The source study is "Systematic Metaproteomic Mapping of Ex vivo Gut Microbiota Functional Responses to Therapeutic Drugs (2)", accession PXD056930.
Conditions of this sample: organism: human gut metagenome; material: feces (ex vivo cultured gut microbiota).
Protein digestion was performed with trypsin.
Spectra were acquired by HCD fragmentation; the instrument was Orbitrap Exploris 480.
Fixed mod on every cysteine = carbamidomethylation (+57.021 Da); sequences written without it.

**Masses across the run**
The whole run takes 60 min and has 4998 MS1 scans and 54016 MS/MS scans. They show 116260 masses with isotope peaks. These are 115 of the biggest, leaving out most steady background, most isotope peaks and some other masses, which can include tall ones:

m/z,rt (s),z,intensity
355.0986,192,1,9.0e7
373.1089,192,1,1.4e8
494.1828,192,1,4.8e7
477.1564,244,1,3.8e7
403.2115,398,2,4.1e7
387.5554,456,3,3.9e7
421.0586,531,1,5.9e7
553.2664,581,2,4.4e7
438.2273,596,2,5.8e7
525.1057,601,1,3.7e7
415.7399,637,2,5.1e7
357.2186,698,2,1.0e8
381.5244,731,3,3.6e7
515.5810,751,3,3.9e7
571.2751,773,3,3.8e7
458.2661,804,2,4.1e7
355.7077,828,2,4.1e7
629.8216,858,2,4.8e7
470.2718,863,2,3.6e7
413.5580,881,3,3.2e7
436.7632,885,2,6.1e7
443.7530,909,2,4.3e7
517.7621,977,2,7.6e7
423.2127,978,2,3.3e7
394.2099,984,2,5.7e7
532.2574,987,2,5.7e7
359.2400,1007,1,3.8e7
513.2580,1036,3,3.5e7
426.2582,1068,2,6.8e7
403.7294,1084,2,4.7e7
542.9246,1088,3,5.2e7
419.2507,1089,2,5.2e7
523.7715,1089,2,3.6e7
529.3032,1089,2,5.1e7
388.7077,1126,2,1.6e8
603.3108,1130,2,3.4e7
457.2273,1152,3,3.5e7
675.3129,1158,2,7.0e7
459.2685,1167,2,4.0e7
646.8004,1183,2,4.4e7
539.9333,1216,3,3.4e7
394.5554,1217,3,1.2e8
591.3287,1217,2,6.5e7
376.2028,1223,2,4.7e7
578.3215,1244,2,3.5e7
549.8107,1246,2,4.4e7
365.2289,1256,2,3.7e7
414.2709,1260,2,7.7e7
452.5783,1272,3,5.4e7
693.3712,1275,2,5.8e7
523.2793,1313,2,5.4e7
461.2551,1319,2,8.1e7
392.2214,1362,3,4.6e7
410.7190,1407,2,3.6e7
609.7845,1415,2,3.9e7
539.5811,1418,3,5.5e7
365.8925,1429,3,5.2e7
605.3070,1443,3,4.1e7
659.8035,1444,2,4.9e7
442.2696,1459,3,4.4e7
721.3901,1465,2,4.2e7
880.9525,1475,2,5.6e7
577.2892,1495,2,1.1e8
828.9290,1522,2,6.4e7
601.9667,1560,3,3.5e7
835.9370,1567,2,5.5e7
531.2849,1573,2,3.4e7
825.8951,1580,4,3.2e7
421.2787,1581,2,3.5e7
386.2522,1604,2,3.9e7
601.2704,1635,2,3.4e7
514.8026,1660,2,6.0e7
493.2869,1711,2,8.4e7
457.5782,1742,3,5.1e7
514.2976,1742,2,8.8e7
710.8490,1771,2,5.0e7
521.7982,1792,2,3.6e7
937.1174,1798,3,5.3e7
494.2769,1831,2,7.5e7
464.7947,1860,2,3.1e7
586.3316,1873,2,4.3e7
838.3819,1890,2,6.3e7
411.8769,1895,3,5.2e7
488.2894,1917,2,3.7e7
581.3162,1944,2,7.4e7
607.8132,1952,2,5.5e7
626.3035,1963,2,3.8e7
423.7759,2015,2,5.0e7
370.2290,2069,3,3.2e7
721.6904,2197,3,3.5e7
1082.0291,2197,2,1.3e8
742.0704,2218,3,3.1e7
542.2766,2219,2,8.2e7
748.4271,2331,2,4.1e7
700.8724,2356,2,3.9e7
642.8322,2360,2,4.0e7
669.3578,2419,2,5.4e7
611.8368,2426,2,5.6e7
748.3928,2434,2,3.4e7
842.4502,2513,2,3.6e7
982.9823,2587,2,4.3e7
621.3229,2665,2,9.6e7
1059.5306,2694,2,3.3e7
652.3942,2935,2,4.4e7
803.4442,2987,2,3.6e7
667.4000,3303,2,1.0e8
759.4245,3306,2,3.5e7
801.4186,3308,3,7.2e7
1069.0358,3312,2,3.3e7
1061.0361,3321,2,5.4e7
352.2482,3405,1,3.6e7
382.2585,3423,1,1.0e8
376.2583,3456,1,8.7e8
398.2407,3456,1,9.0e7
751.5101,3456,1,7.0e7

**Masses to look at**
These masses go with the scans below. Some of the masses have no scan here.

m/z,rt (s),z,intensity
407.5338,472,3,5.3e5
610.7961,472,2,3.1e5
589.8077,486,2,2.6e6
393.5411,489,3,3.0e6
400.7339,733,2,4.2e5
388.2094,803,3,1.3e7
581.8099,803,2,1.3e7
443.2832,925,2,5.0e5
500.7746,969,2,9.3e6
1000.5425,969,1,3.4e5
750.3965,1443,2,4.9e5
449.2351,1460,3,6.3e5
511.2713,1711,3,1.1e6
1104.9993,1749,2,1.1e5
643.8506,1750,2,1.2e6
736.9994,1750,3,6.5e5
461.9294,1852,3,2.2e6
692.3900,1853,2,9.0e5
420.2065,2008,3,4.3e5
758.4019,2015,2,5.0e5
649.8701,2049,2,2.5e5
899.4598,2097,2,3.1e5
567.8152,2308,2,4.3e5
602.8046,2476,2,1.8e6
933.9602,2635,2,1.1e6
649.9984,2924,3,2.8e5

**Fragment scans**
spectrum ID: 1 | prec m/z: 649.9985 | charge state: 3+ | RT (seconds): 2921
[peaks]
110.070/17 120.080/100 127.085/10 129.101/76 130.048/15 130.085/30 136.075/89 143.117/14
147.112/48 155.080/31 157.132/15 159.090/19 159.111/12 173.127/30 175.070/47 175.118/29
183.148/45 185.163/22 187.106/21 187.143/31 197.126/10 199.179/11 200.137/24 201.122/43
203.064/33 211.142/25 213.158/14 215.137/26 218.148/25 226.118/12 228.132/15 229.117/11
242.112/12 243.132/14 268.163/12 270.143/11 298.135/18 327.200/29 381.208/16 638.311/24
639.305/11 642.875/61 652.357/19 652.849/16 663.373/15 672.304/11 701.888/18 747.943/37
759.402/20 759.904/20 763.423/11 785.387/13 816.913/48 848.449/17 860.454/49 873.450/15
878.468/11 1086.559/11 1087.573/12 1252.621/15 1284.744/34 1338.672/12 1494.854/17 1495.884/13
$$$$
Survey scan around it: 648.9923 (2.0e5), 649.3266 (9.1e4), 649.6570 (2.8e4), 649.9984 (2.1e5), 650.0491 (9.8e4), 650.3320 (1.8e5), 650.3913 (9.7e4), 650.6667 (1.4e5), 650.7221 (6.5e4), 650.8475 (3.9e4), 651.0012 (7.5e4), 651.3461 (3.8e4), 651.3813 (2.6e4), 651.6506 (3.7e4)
Top candidate: DSLDDVWRLPIGAEYAK [confident, 99%]
Fragment assignments:
y1-18	129.101
y1-17	130.085
imm Y	136.075
y1	147.112
imm W	159.090
a2	175.070
y2-18	200.137
y2-17	201.122
b2	203.064
y2	218.148
internal-PIG	268.163
b3-18	298.135
y3	381.208
y6	638.311
y11^2	652.357
y12^2	701.888
y13^2	759.402
y13^2 13C	759.904
y14^2	816.913
y8	848.449
y15^2	873.450

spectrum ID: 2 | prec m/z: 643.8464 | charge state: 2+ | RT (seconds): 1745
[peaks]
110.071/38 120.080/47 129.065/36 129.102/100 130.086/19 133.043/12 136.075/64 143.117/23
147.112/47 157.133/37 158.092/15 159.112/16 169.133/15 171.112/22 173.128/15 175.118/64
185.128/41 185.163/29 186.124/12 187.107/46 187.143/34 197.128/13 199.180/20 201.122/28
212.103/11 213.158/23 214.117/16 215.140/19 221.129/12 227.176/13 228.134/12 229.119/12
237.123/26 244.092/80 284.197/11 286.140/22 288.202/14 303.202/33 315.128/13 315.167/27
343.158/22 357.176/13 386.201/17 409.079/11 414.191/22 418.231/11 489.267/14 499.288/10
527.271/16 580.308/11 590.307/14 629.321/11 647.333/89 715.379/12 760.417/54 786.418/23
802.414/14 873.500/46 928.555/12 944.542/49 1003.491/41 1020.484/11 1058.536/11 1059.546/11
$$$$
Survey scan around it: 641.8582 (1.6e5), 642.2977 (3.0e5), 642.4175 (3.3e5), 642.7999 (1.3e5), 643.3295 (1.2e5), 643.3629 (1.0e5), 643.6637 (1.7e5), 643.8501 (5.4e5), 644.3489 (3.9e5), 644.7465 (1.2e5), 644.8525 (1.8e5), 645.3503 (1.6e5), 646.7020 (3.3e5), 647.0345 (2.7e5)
Top candidate: GADVALIGTADGVK [fairly confident, 90%]
Fragment assignments:
b2	129.065
y1-18	129.102
y1-17	130.086
y1	147.112
b3	244.092
internal-VAL	284.197
internal-ADV	286.140
y3	303.202
y7-18^2	315.167
b4	343.158
internal-ADVA	357.176
a5	386.201
b5	414.191
y4	418.231
y5	489.267
y6	590.307
y7-18	629.321
y7	647.333
y8	760.417
y9	873.500
y10	944.542

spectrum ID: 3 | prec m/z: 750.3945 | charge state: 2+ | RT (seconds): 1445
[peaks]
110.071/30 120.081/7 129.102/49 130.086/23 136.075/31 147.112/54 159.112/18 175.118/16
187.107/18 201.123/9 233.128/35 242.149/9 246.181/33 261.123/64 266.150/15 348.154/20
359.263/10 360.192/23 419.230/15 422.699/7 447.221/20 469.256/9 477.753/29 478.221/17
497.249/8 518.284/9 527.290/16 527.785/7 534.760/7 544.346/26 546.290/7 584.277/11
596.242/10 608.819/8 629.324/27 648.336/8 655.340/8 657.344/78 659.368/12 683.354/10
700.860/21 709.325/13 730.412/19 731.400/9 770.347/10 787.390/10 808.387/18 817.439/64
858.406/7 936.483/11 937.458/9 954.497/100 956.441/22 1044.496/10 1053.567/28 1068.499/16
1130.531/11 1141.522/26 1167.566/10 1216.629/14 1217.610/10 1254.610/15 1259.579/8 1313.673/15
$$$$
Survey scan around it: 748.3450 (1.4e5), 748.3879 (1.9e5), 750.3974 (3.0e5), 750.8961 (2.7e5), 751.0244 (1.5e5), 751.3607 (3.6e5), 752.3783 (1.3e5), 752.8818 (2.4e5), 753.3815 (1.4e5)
Top candidate: VSPYVHSADGQIVK [confident, 99%]
Fragment assignments:
imm H	110.071
y1-18	129.102
y1-17	130.086
imm Y	136.075
y1	147.112
a2	159.112
b2	187.107
internal-PY-28	233.128
internal-QI	242.149
y2	246.181
internal-PY	261.123
b3-18	266.150
internal-SPY	348.154
y3	359.263
internal-PYV	360.192
a4	419.230
b4	447.221
y9^2	477.753
internal-PYVH	497.249
y10-18^2	518.284
y10^2	527.290
y5	544.346
b5	546.290
y11^2	608.819
y12-18^2	648.336
y12^2	657.344
y6	659.368
b6	683.354
y13^2	700.860
y7	730.412
y8	817.439
y9-18	936.483
y9	954.497
b9	956.441
y10	1053.567
b11	1141.522
y11	1216.629
b12	1254.610
y12	1313.673

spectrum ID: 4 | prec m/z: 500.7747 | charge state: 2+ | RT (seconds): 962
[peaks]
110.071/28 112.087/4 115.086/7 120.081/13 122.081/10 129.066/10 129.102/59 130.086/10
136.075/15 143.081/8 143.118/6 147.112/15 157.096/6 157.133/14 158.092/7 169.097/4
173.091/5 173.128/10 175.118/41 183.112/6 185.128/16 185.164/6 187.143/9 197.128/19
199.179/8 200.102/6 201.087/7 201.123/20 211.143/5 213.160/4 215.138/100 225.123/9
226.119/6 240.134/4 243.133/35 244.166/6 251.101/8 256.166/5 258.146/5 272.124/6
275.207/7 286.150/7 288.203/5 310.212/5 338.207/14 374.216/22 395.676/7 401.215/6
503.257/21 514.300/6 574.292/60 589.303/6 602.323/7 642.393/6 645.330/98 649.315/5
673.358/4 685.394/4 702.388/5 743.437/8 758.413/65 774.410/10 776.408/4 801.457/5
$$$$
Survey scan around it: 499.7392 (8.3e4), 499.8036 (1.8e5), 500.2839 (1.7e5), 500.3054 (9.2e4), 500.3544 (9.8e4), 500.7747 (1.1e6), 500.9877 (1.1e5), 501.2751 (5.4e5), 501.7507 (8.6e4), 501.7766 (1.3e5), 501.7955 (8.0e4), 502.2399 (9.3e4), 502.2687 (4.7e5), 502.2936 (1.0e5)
Top candidate: EIIAAEAQR [confident, 98%]
Fragment assignments:
imm R-17	112.087
internal-AA-28	115.086
internal-AA	143.081
internal-IA-28	157.133
y1-17	158.092
internal-AE-28	173.091
y1	175.118
internal-IA	185.128
internal-AQ	200.102
internal-AE	201.087
a2	215.138
b2-18	225.123
b2	243.133
internal-IAA	256.166
internal-AAE	272.124
y2-17	286.150
b3-18	338.207
y3	374.216
y4	503.257
y5	574.292
y6	645.330
y7	758.413

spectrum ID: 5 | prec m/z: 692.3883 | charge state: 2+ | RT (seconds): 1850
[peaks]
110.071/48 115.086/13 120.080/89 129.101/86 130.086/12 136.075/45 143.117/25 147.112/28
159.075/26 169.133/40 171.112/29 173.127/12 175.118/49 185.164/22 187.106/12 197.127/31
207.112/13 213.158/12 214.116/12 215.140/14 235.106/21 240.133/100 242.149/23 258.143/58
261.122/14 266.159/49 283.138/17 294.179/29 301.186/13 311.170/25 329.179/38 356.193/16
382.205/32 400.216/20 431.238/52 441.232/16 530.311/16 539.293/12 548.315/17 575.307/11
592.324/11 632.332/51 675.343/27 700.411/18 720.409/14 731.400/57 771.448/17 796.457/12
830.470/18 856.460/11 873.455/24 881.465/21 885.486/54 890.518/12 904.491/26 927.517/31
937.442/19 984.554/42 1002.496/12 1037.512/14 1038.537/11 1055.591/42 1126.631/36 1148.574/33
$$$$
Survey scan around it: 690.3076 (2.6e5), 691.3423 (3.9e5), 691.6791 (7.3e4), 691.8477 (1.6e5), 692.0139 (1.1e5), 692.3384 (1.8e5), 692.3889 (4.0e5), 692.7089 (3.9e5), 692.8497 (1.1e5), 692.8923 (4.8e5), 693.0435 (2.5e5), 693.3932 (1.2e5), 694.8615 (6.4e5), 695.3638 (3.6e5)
Top candidate: ASVAAVNAGLVHKF [confident, 99%]
Fragment assignments:
imm H	110.071
imm F	120.080
internal-VA-28	143.117
b2	159.075
internal-VA	171.112
internal-LV-28	185.164
internal-SV	187.106
internal-LV	213.158
internal-VN	214.116
b3-18	240.133
internal-VAA	242.149
b3	258.143
internal-HK	266.159
y2	294.179
a4	301.186
b4-18	311.170
b4	329.179
internal-AAVN	356.193
b5-18	382.205
b5	400.216
y3	431.238
y4	530.311
y6	700.411
y7	771.448
y8	885.486
y9	984.554
y10	1055.591
y11	1126.631

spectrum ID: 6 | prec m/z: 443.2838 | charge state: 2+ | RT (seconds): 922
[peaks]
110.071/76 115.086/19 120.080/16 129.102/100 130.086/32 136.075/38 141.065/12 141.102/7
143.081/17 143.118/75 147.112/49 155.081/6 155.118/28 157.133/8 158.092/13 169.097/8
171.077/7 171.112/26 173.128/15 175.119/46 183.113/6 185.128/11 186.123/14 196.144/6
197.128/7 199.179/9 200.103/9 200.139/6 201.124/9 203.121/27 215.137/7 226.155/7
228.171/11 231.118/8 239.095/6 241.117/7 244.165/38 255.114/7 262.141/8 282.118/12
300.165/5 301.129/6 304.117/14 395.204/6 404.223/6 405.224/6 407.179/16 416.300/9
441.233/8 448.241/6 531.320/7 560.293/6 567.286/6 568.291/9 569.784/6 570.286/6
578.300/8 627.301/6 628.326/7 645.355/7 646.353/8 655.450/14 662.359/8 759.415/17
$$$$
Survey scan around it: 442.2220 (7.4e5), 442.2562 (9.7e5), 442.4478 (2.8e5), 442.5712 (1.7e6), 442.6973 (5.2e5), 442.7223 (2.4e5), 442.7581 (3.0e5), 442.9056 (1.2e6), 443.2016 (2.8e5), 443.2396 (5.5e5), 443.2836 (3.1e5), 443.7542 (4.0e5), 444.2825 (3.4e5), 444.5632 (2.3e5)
Top candidate: VMAIVKPK [fairly confident, 90%]
Fragment assignments:
y1-18	129.102
y1-17	130.086
y1	147.112
a2	203.121
y2-18	226.155
b2	231.118
y2	244.165
y6	655.450

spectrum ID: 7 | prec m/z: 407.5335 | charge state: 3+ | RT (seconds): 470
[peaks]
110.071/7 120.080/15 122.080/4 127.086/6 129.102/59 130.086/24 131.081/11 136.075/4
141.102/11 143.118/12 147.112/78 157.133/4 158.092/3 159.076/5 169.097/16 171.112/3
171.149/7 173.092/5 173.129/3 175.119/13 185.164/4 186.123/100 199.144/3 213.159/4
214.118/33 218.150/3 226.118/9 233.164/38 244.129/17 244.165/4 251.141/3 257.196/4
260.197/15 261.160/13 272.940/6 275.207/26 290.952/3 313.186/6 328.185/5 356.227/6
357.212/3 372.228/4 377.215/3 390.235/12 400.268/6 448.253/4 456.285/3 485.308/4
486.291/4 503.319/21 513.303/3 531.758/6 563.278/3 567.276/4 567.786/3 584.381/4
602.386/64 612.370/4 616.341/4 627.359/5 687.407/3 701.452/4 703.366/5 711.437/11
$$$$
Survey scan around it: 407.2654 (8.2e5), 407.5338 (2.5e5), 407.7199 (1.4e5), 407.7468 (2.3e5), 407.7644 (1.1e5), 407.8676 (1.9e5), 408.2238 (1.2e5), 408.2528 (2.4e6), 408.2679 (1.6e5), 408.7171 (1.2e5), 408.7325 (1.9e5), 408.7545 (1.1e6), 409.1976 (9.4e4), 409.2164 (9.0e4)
Top candidate: SADRVEDATTR [fairly confident, 85%]
Fragment assignments:
a2	131.081
y1-17	158.092
b2	159.076
y1	175.119
y3	377.215
y4	448.253
y9^2	531.758
y5	563.278
y10^2	567.276

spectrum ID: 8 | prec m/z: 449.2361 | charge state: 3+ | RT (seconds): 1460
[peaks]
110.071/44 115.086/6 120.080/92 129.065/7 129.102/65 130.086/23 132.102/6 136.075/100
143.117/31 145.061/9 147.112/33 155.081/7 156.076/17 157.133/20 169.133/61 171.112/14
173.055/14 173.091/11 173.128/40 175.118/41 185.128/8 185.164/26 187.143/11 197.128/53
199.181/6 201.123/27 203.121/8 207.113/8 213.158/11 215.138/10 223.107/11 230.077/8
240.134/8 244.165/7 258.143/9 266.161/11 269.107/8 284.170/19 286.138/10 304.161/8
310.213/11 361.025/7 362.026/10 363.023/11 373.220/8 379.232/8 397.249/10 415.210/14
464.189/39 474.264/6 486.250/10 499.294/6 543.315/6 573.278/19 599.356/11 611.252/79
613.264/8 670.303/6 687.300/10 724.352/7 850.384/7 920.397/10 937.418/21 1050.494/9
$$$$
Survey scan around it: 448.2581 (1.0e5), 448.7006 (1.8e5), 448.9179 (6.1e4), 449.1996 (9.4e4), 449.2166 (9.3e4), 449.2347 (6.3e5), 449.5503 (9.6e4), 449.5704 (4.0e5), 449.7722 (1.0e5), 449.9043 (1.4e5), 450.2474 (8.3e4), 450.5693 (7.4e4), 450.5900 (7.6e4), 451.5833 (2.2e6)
Top candidate: VPVISYNSAMHK [confident, 99%]
Fragment assignments:
imm H	110.071
y1-18	129.102
y1-17	130.086
imm Y	136.075
y1	147.112
a2	169.133
b2	197.128
y2-18	266.161
y2	284.170
internal-PVI	310.213
y3	415.210
y4	486.250
y5	573.278
y6-17	670.303
y7	850.384
y8-17	920.397
y8	937.418
y9	1050.494

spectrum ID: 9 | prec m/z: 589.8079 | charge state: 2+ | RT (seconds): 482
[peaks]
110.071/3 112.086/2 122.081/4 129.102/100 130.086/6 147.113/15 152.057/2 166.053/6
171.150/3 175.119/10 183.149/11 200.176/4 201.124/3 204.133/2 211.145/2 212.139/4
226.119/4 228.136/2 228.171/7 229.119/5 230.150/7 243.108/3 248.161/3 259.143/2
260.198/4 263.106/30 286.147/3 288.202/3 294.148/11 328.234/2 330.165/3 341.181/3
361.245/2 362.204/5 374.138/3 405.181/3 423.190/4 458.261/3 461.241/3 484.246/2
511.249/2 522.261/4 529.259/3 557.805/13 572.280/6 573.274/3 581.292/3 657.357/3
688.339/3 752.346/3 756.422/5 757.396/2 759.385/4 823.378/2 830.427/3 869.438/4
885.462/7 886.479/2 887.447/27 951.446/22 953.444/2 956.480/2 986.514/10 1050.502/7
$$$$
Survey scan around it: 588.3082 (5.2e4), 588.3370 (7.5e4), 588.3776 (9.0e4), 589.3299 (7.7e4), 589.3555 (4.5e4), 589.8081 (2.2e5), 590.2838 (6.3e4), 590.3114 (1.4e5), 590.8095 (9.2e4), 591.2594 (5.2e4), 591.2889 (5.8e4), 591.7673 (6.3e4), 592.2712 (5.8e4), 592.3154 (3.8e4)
Top candidate: KVGAATEVEM[Oxidation]K [confident, 99%]
Fragment assignments:
y1-18	129.102
y1-17	130.086
y1	147.113
a2	200.176
b2-17	211.145
internal-VGA	228.136
b2	228.171
y2-64	230.150
y2	294.148
internal-TEV	330.165
y3-18	405.181
y3	423.190
y4-64	458.261
y4	522.261
precursor-64^2	557.805
precursor-17^2	581.292
b7	657.357
y6	752.346
b8	756.422
y7-64	759.385
y7	823.378
y8-64	830.427
b9	885.462
y9-64	887.447
y9	951.446
y10-64	986.514
y10	1050.502

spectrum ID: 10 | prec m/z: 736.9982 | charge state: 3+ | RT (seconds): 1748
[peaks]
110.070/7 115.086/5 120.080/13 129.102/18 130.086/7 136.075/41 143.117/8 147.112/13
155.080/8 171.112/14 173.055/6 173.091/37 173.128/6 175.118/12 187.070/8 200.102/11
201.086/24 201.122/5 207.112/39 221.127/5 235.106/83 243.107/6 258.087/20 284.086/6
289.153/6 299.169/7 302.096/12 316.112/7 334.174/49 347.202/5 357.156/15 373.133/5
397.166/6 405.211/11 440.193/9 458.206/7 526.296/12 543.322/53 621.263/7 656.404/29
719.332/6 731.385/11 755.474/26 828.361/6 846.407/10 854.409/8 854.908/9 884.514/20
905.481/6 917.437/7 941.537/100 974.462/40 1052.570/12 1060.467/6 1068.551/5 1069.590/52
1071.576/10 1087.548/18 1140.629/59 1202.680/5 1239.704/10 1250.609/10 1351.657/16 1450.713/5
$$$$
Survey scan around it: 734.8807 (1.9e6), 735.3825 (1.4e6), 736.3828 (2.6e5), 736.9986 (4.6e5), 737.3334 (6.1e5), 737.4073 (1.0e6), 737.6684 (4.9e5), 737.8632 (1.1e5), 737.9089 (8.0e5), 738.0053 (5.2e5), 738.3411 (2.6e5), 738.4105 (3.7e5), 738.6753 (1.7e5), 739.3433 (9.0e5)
Top candidate: AEDGEPCVTYIGADGAGHYVK [confident, 99%]
Fragment assignments:
imm H	110.070
y1-18	129.102
y1-17	130.086
imm Y	136.075
y1	147.112
a2	173.091
b2	201.086
internal-EDG-18	284.086
internal-EDG	302.096
b3	316.112
internal-YIG	334.174
internal-PCV	357.156
b4	373.133
internal-YIGA	405.211
internal-PCVT	458.206
internal-PCVTY	621.263
y7	731.385
y8	846.407
y16^2	854.409
y16^2 13C	854.908
y9	917.437
y10	974.462
y20-18^2	1060.467
y11	1087.548
y12	1250.609
y13	1351.657
y14	1450.713

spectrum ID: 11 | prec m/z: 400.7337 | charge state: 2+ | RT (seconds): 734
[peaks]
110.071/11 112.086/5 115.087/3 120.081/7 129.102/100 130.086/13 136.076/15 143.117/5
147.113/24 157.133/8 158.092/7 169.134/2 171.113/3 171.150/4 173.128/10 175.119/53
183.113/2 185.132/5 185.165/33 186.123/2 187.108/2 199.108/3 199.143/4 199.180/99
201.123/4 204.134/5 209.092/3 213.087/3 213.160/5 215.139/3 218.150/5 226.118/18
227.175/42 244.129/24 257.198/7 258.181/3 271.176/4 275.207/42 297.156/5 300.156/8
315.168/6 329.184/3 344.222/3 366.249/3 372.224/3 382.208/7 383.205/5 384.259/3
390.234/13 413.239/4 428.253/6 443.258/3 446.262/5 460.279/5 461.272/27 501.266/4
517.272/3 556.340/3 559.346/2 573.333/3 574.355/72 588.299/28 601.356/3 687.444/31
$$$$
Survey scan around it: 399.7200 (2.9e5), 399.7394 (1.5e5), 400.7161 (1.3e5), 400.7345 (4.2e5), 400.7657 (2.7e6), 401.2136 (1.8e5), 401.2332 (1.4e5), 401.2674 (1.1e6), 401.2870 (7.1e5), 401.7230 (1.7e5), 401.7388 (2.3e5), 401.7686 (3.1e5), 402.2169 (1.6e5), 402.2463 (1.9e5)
Top candidate: unidentified

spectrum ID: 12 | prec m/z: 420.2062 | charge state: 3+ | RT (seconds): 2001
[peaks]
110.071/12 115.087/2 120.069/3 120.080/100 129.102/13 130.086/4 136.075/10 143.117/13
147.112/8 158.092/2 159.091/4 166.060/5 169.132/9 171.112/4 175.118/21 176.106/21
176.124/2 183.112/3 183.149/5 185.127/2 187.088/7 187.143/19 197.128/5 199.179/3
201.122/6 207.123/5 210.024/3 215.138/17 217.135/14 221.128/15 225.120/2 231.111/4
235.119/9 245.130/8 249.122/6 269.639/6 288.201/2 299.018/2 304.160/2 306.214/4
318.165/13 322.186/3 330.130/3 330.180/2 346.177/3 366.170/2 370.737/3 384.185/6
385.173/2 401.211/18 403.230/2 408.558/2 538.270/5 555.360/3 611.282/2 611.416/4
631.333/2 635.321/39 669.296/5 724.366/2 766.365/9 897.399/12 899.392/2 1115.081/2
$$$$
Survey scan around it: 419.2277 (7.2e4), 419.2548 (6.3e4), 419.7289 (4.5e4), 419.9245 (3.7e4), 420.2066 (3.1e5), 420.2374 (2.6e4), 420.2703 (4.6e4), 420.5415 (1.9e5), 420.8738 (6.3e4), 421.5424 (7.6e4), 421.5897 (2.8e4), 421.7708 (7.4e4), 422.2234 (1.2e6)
Top candidate: FTIMMPHPER [confident, 99%]
Fragment assignments:
imm H	110.071
imm F	120.080
y1-17	158.092
y1	175.118
internal-TI-28	187.143
internal-TI-18	197.128
internal-PH-28	207.123
internal-TI	215.138
internal-IM-28	217.135
a2	221.128
b2-18	231.111
internal-PH	235.119
internal-IM	245.130
b2	249.122
y4^2	269.639
y2	304.160
y5^2	318.165
internal-TIM	346.177
y3-17	384.185
y3	401.211
y4	538.270
y5	635.321
y6	766.365
y7	897.399

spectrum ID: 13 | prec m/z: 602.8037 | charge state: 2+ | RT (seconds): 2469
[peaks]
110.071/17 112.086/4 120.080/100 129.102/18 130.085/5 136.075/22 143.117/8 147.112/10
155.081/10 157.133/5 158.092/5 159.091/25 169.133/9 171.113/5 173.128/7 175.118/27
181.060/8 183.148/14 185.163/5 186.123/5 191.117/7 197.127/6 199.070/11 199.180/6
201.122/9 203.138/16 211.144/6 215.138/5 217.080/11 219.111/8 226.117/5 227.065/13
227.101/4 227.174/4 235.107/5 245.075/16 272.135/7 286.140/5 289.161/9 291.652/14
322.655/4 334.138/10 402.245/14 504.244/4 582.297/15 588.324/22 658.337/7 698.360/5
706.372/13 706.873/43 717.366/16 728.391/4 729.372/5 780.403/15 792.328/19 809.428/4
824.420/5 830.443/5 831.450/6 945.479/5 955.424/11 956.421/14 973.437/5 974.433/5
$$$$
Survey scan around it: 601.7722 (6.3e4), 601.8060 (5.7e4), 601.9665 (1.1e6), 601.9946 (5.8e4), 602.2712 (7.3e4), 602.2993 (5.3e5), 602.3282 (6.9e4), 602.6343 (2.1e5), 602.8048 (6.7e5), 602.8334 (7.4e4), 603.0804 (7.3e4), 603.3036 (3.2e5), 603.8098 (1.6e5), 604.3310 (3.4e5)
Top candidate: FADVACAGPLLA [leaning, 70%]
Fragment assignments:
imm F	120.080
a2	191.117
y2	203.138
b2	219.111
internal-AGP	226.117
internal-ADV	286.140
b3	334.138
b5	504.244
b8	792.328

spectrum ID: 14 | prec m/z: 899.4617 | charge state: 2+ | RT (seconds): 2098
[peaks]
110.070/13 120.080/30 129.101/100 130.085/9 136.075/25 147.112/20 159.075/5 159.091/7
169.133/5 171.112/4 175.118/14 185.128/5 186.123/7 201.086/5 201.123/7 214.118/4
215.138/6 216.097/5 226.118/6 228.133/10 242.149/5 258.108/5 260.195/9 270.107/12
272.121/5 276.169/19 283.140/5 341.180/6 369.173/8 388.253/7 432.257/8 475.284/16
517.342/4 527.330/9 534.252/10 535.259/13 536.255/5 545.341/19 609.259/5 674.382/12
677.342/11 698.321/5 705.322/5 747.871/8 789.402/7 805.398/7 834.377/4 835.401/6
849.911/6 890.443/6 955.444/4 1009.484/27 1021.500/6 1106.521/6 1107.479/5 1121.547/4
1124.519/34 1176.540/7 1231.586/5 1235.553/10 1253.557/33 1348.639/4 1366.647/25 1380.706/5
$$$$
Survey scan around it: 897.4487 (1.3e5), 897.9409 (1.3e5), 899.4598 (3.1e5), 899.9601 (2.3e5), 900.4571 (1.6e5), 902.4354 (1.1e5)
Top candidate: VGFKLEN[Deamidated]GFQSDSGALK [fairly confident, 90%]
Fragment assignments:
imm F	120.080
a2	129.101
y1-17	130.085
y1	147.112
internal-AL	185.128
internal-QS	216.097
internal-GAL	242.149
y2	260.195
a3	276.169
y4	388.253
b4	432.257
y5	475.284
a5	517.342
b5-18	527.330
b5	545.341
b6	674.382
y7	677.342
y14^2	747.871
b7	789.402
y8	805.398
y16^2	849.911
precursor-18^2	890.443
y10	1009.484
y11-17	1107.479
b10	1121.547
y11	1124.519
y12-18	1235.553
y12	1253.557
y13-18	1348.639
y13	1366.647

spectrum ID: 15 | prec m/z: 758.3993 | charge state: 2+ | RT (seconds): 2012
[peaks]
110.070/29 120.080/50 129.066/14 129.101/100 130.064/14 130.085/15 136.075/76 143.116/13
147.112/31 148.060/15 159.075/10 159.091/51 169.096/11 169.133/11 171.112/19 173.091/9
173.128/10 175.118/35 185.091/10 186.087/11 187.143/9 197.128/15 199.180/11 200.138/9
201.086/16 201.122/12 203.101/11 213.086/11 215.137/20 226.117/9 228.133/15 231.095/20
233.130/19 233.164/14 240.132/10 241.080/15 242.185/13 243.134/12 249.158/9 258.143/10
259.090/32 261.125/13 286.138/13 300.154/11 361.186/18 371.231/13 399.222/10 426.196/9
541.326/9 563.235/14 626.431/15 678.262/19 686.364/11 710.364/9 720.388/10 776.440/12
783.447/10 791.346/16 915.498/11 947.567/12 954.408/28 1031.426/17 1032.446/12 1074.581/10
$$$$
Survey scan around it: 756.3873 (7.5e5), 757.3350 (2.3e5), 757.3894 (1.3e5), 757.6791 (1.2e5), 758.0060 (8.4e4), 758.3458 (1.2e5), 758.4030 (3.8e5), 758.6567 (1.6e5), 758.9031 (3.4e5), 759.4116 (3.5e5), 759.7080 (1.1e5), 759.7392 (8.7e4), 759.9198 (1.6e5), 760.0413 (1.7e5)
Top candidate: LKELGLELNQTEE [fairly confident, 90%]
Fragment assignments:
y1	148.060
b2	242.185
y2-18	259.090
b3	371.231
b5	541.326
b7	783.447

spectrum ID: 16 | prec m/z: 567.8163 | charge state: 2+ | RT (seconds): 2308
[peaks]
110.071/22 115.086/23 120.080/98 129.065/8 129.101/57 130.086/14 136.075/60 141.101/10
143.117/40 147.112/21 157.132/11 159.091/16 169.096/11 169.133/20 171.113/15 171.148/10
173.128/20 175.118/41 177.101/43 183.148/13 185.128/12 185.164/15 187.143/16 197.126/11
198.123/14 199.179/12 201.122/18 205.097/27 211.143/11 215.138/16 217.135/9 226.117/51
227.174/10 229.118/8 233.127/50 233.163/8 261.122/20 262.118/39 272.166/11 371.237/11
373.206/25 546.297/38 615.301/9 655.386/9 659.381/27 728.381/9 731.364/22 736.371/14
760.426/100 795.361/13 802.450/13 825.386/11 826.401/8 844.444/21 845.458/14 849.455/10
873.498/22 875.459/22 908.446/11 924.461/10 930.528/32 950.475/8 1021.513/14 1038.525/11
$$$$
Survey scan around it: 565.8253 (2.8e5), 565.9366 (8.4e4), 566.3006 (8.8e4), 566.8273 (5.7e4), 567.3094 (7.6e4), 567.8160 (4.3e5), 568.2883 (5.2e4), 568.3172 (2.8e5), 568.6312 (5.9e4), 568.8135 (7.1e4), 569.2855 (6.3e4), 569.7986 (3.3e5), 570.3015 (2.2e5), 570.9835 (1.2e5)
Top candidate: GFGITLGNSLR [confident, 99%]
Fragment assignments:
imm F	120.080
y1	175.118
a2	177.101
b2	205.097
b3	262.118
y5	546.297
y6	659.381
y7	760.426
y9	930.528

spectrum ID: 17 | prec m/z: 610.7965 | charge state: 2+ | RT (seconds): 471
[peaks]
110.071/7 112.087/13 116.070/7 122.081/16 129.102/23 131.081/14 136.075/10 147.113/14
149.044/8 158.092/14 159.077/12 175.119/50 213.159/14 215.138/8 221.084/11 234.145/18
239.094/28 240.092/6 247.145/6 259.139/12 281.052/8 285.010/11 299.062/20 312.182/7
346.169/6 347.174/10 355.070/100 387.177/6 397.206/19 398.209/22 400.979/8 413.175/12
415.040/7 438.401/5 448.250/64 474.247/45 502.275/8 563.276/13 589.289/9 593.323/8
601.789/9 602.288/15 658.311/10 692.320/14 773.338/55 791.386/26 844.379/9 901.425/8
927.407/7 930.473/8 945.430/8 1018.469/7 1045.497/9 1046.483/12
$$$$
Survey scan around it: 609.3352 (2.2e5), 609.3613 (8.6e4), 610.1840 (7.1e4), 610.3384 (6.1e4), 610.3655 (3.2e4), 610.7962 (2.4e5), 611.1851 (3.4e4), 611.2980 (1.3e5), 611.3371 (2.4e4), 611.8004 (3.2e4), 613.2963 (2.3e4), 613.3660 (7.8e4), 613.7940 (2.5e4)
Same neutral mass as scan 7, in a different charge state and at about the same time. Recurring here: scan 7's b2, y1, y4 and y5.
Top candidate: SADRVEDATTR [confident, 99%]
Fragment assignments:
imm R-17	112.087
a2	131.081
y1-17	158.092
b2	159.077
y1	175.119
y2-17	259.139
b7^2	387.177
b4-17	413.175
y4	448.250
y8^2	474.247
y5	563.276
precursor-18^2	601.789
precursor-17^2	602.288
b6	658.311
y6	692.320
b7	773.338
y7	791.386
b8	844.379
b9-18	927.407
y8-17	930.473
b9	945.430
y9-17	1045.497
b10	1046.483

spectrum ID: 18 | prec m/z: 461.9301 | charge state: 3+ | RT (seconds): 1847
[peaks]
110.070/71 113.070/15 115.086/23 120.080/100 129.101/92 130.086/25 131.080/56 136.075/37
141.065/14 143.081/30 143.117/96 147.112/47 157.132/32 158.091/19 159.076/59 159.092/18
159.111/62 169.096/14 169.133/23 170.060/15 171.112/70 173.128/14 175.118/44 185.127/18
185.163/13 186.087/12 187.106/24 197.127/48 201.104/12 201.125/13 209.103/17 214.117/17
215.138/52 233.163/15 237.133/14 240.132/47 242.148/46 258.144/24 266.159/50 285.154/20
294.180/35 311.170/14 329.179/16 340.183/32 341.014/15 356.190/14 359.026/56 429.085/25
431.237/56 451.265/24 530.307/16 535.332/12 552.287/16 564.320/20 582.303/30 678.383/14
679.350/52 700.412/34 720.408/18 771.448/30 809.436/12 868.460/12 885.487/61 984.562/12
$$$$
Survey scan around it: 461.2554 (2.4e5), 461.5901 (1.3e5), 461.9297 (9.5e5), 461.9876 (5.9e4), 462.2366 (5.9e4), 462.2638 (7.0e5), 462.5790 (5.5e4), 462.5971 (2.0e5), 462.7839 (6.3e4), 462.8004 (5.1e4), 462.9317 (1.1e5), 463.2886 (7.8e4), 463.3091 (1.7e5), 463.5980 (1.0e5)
Same neutral mass as scan 5, at another charge and at about the same time. The peaks in common include scan 5's b4, y2, y3, y4, y6, y7, y8 and y9.
Top candidate: ASVAAVNAGLVHKF [confident, 99%]
Fragment assignments:
imm H	110.070
imm F	120.080
a2	131.080
b2-18	141.065
b2	159.076
b3-18	240.132
internal-VAA	242.148
b3	258.144
internal-AVN	285.154
y2	294.180
b4-18	311.170
b4	329.179
internal-AAVN	356.190
y3	431.237
y4	530.307
y6	700.412
y7	771.448
y8-17	868.460
y8	885.487
y9	984.562

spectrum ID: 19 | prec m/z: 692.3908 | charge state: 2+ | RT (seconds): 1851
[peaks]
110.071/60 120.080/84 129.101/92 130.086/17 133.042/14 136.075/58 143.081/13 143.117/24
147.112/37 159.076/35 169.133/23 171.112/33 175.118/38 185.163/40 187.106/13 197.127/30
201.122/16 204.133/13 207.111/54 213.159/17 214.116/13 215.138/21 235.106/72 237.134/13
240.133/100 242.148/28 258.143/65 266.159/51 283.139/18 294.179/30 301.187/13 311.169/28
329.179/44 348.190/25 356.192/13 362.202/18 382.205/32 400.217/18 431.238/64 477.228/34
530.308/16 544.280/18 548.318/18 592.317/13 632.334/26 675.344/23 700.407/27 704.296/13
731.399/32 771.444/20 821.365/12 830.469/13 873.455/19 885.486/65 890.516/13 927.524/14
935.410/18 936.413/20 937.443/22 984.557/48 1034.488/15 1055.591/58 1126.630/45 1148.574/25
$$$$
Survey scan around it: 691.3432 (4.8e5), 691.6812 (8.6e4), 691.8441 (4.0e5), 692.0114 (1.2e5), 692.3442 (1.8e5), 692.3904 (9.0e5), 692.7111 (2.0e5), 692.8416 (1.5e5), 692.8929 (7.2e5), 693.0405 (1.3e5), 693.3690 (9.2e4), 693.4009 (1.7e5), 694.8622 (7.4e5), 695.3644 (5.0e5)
Same neutral mass as scan 18, in a different charge state and at about the same time. Recurring here: scan 18's b4, y2, y3, y4, y6, y7, y8 and y9.
Top candidate: ASVAAVNAGLVHKF [confident, 99%]
Fragment assignments:
imm H	110.071
imm F	120.080
internal-AA	143.081
internal-VA-28	143.117
b2	159.076
internal-VA	171.112
internal-LV-28	185.163
internal-SV	187.106
internal-LV	213.159
internal-VN	214.116
internal-VH	237.134
b3-18	240.133
internal-VAA	242.148
b3	258.143
internal-HK	266.159
y2	294.179
a4	301.187
b4-18	311.169
b4	329.179
internal-AAVN	356.192
b5-18	382.205
b5	400.217
y3	431.238
y4	530.308
y6	700.407
y7	771.444
y8	885.486
y9	984.557
y10	1055.591
y11	1126.630

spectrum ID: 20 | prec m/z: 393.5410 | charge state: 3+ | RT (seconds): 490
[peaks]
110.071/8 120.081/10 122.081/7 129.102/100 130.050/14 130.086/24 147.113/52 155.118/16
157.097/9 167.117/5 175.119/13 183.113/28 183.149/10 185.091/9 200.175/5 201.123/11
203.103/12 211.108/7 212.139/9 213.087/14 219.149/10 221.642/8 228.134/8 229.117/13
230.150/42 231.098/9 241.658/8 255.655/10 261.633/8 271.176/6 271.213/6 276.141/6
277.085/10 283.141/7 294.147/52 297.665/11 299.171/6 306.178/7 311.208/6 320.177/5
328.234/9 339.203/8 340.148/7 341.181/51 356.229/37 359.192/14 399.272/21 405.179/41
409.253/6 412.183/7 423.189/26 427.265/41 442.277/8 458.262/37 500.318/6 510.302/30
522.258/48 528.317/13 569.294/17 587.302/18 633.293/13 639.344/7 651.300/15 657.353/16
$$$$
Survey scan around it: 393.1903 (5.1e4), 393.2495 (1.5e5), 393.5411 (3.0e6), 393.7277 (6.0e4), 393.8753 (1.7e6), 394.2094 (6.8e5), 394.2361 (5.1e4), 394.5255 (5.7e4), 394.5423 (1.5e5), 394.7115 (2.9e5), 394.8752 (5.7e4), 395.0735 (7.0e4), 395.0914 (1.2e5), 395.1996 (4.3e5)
The same neutral mass as scan 9, in a different charge state and at about the same time. Shared peaks include scan 9's b7, y1, y2, y3 and y4.
Top candidate: KVGAATEVEM[Oxidation]K [confident, 99%]
Fragment assignments:
y1-18	129.102
y1-17	130.086
y1	147.113
internal-VG	157.097
a2	200.175
internal-EV-28	201.123
internal-TE-28	203.103
internal-EV-18	211.108
internal-TE-18	213.087
internal-VGA	228.134
internal-EV	229.117
y2-64	230.150
internal-TE	231.098
b6-18^2	255.655
y4^2	261.633
internal-EM[Oxidation]	277.085
y2	294.147
internal-VGAA	299.171
b7-18^2	320.177
a4	328.234
b4-17	339.203
b4	356.229
y3-64	359.192
a5	399.272
y3-18	405.179
b5-18	409.253
y3	423.189
b5	427.265
y4-64	458.262
a6	500.318
b6-18	510.302
y4	522.258
b6	528.317
y5-64	587.302
y5-18	633.293
b7-18	639.344
y5	651.300
b7	657.353

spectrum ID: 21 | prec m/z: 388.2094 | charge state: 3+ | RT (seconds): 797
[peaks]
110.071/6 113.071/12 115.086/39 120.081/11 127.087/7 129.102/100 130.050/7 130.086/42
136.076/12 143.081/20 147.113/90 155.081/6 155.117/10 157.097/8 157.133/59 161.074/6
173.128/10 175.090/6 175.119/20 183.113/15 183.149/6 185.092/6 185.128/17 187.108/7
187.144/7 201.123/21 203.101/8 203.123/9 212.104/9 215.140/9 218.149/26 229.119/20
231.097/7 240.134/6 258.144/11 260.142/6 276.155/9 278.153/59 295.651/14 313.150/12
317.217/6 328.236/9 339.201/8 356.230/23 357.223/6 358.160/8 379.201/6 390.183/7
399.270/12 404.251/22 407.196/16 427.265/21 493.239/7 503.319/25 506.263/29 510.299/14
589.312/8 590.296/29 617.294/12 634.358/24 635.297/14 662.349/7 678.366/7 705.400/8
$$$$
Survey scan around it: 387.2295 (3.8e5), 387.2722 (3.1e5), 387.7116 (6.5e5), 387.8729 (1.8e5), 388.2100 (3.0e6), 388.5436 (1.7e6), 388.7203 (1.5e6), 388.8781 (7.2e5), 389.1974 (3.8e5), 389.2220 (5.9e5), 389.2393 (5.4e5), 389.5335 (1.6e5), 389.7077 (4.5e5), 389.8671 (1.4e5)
Compared with scan 20, this peptide measures about 15.99 Da lighter. The peaks in common include that scan's b4, b5 and y1. Moved by the same mass: that scan's y2 to 278.153, y3 to 407.196, y4 to 506.263.
Top candidate: KVGAATEVEMK [confident, 99%]
Fragment assignments:
y1-18	129.102
y1-17	130.086
y1	147.113
y2-18	260.142
y2	278.153
a4	328.236
b4-17	339.201
b4	356.230
internal-EVE	358.160
a5	399.270
y3	407.196
b5	427.265
y4	506.263
b6-18	510.299
y5-18	617.294

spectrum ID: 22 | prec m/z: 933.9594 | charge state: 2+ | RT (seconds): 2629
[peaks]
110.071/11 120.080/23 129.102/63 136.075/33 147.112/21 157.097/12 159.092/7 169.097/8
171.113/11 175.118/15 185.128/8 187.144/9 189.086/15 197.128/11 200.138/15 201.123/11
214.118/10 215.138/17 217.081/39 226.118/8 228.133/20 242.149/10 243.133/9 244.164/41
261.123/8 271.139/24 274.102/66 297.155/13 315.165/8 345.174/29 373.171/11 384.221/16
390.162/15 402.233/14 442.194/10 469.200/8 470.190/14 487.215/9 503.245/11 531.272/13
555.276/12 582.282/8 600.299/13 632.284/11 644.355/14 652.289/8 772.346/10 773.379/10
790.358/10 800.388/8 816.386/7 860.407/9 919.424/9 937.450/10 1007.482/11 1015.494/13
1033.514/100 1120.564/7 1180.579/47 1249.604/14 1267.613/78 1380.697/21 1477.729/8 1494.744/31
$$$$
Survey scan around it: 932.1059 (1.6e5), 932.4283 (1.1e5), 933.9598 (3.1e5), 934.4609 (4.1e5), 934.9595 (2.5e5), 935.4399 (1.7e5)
Top candidate: SEGVNLSFPYELEGTPK [confident, 99%]
Fragment assignments:
imm F	120.080
y1-18	129.102
imm Y	136.075
y1	147.112
internal-GV	157.097
a2	189.086
internal-NL-28	200.138
internal-LS	201.123
internal-VN	214.118
internal-EL-28	215.138
b2	217.081
internal-NL	228.133
internal-EL	243.133
y2	244.164
internal-PY	261.123
internal-GVN	271.139
b3	274.102
internal-NLS-18	297.155
internal-NLS	315.165
a4	345.174
b4	373.171
y4-18	384.221
internal-PYE	390.162
y4	402.233
b5-18	469.200
b5-17	470.190
b5	487.215
internal-PYEL	503.245
y5	531.272
b6-18	582.282
b6	600.299
internal-PYELE	632.284
y6	644.355
b8-18	816.386
y9-18	1015.494
y9	1033.514
y10	1180.579
y11-18	1249.604
y11	1267.613
y12	1380.697
y13-17	1477.729
y13	1494.744

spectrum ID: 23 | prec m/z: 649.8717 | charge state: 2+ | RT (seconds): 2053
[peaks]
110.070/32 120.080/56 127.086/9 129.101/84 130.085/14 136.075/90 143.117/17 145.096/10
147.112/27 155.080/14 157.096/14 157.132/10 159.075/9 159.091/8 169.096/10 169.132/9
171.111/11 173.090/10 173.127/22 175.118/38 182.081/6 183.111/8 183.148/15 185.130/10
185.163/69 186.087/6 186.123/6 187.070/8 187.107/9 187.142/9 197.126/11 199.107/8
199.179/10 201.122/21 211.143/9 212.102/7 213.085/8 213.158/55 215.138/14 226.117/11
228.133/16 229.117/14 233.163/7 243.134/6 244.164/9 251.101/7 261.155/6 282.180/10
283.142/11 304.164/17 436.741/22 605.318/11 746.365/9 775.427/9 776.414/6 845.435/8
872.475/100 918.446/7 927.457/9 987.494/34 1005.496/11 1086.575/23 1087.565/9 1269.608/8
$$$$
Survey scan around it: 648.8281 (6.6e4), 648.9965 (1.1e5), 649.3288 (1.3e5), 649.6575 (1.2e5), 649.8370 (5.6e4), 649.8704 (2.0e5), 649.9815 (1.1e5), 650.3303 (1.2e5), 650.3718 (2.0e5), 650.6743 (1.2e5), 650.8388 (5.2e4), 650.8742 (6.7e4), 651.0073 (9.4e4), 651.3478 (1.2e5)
Top candidate: IVVDPGLSTLER [confident, 99%]
Fragment assignments:
y1	175.118
a2	185.163
b2	213.158
y2	304.164
y8^2	436.741
y5	605.318
y7	775.427
y8	872.475
y9	987.494
y10	1086.575

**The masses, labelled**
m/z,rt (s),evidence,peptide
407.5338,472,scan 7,SADRVEDATTR
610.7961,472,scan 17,SADRVEDATTR
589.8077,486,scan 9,KVGAATEVEM[Oxidation]K
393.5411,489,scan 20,KVGAATEVEM[Oxidation]K
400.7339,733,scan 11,no label
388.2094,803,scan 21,KVGAATEVEMK
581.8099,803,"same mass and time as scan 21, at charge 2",KVGAATEVEMK
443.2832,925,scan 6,VMAIVKPK
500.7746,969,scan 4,EIIAAEAQR
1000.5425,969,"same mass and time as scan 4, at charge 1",EIIAAEAQR
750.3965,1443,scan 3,VSPYVHSADGQIVK
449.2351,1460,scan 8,VPVISYNSAMHK
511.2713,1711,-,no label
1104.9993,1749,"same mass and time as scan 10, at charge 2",AEDGEPCVTYIGADGAGHYVK
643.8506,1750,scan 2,GADVALIGTADGVK
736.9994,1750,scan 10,AEDGEPCVTYIGADGAGHYVK
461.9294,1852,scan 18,ASVAAVNAGLVHKF
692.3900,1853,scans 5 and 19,ASVAAVNAGLVHKF
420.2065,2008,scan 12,FTIMMPHPER
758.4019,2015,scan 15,LKELGLELNQTEE
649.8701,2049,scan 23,IVVDPGLSTLER
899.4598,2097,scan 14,VGFKLEN[Deamidated]GFQSDSGALK
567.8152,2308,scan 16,GFGITLGNSLR
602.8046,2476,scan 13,FADVACAGPLLA (uncertain)
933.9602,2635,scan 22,SEGVNLSFPYELEGTPK
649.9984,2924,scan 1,DSLDDVWRLPIGAEYAK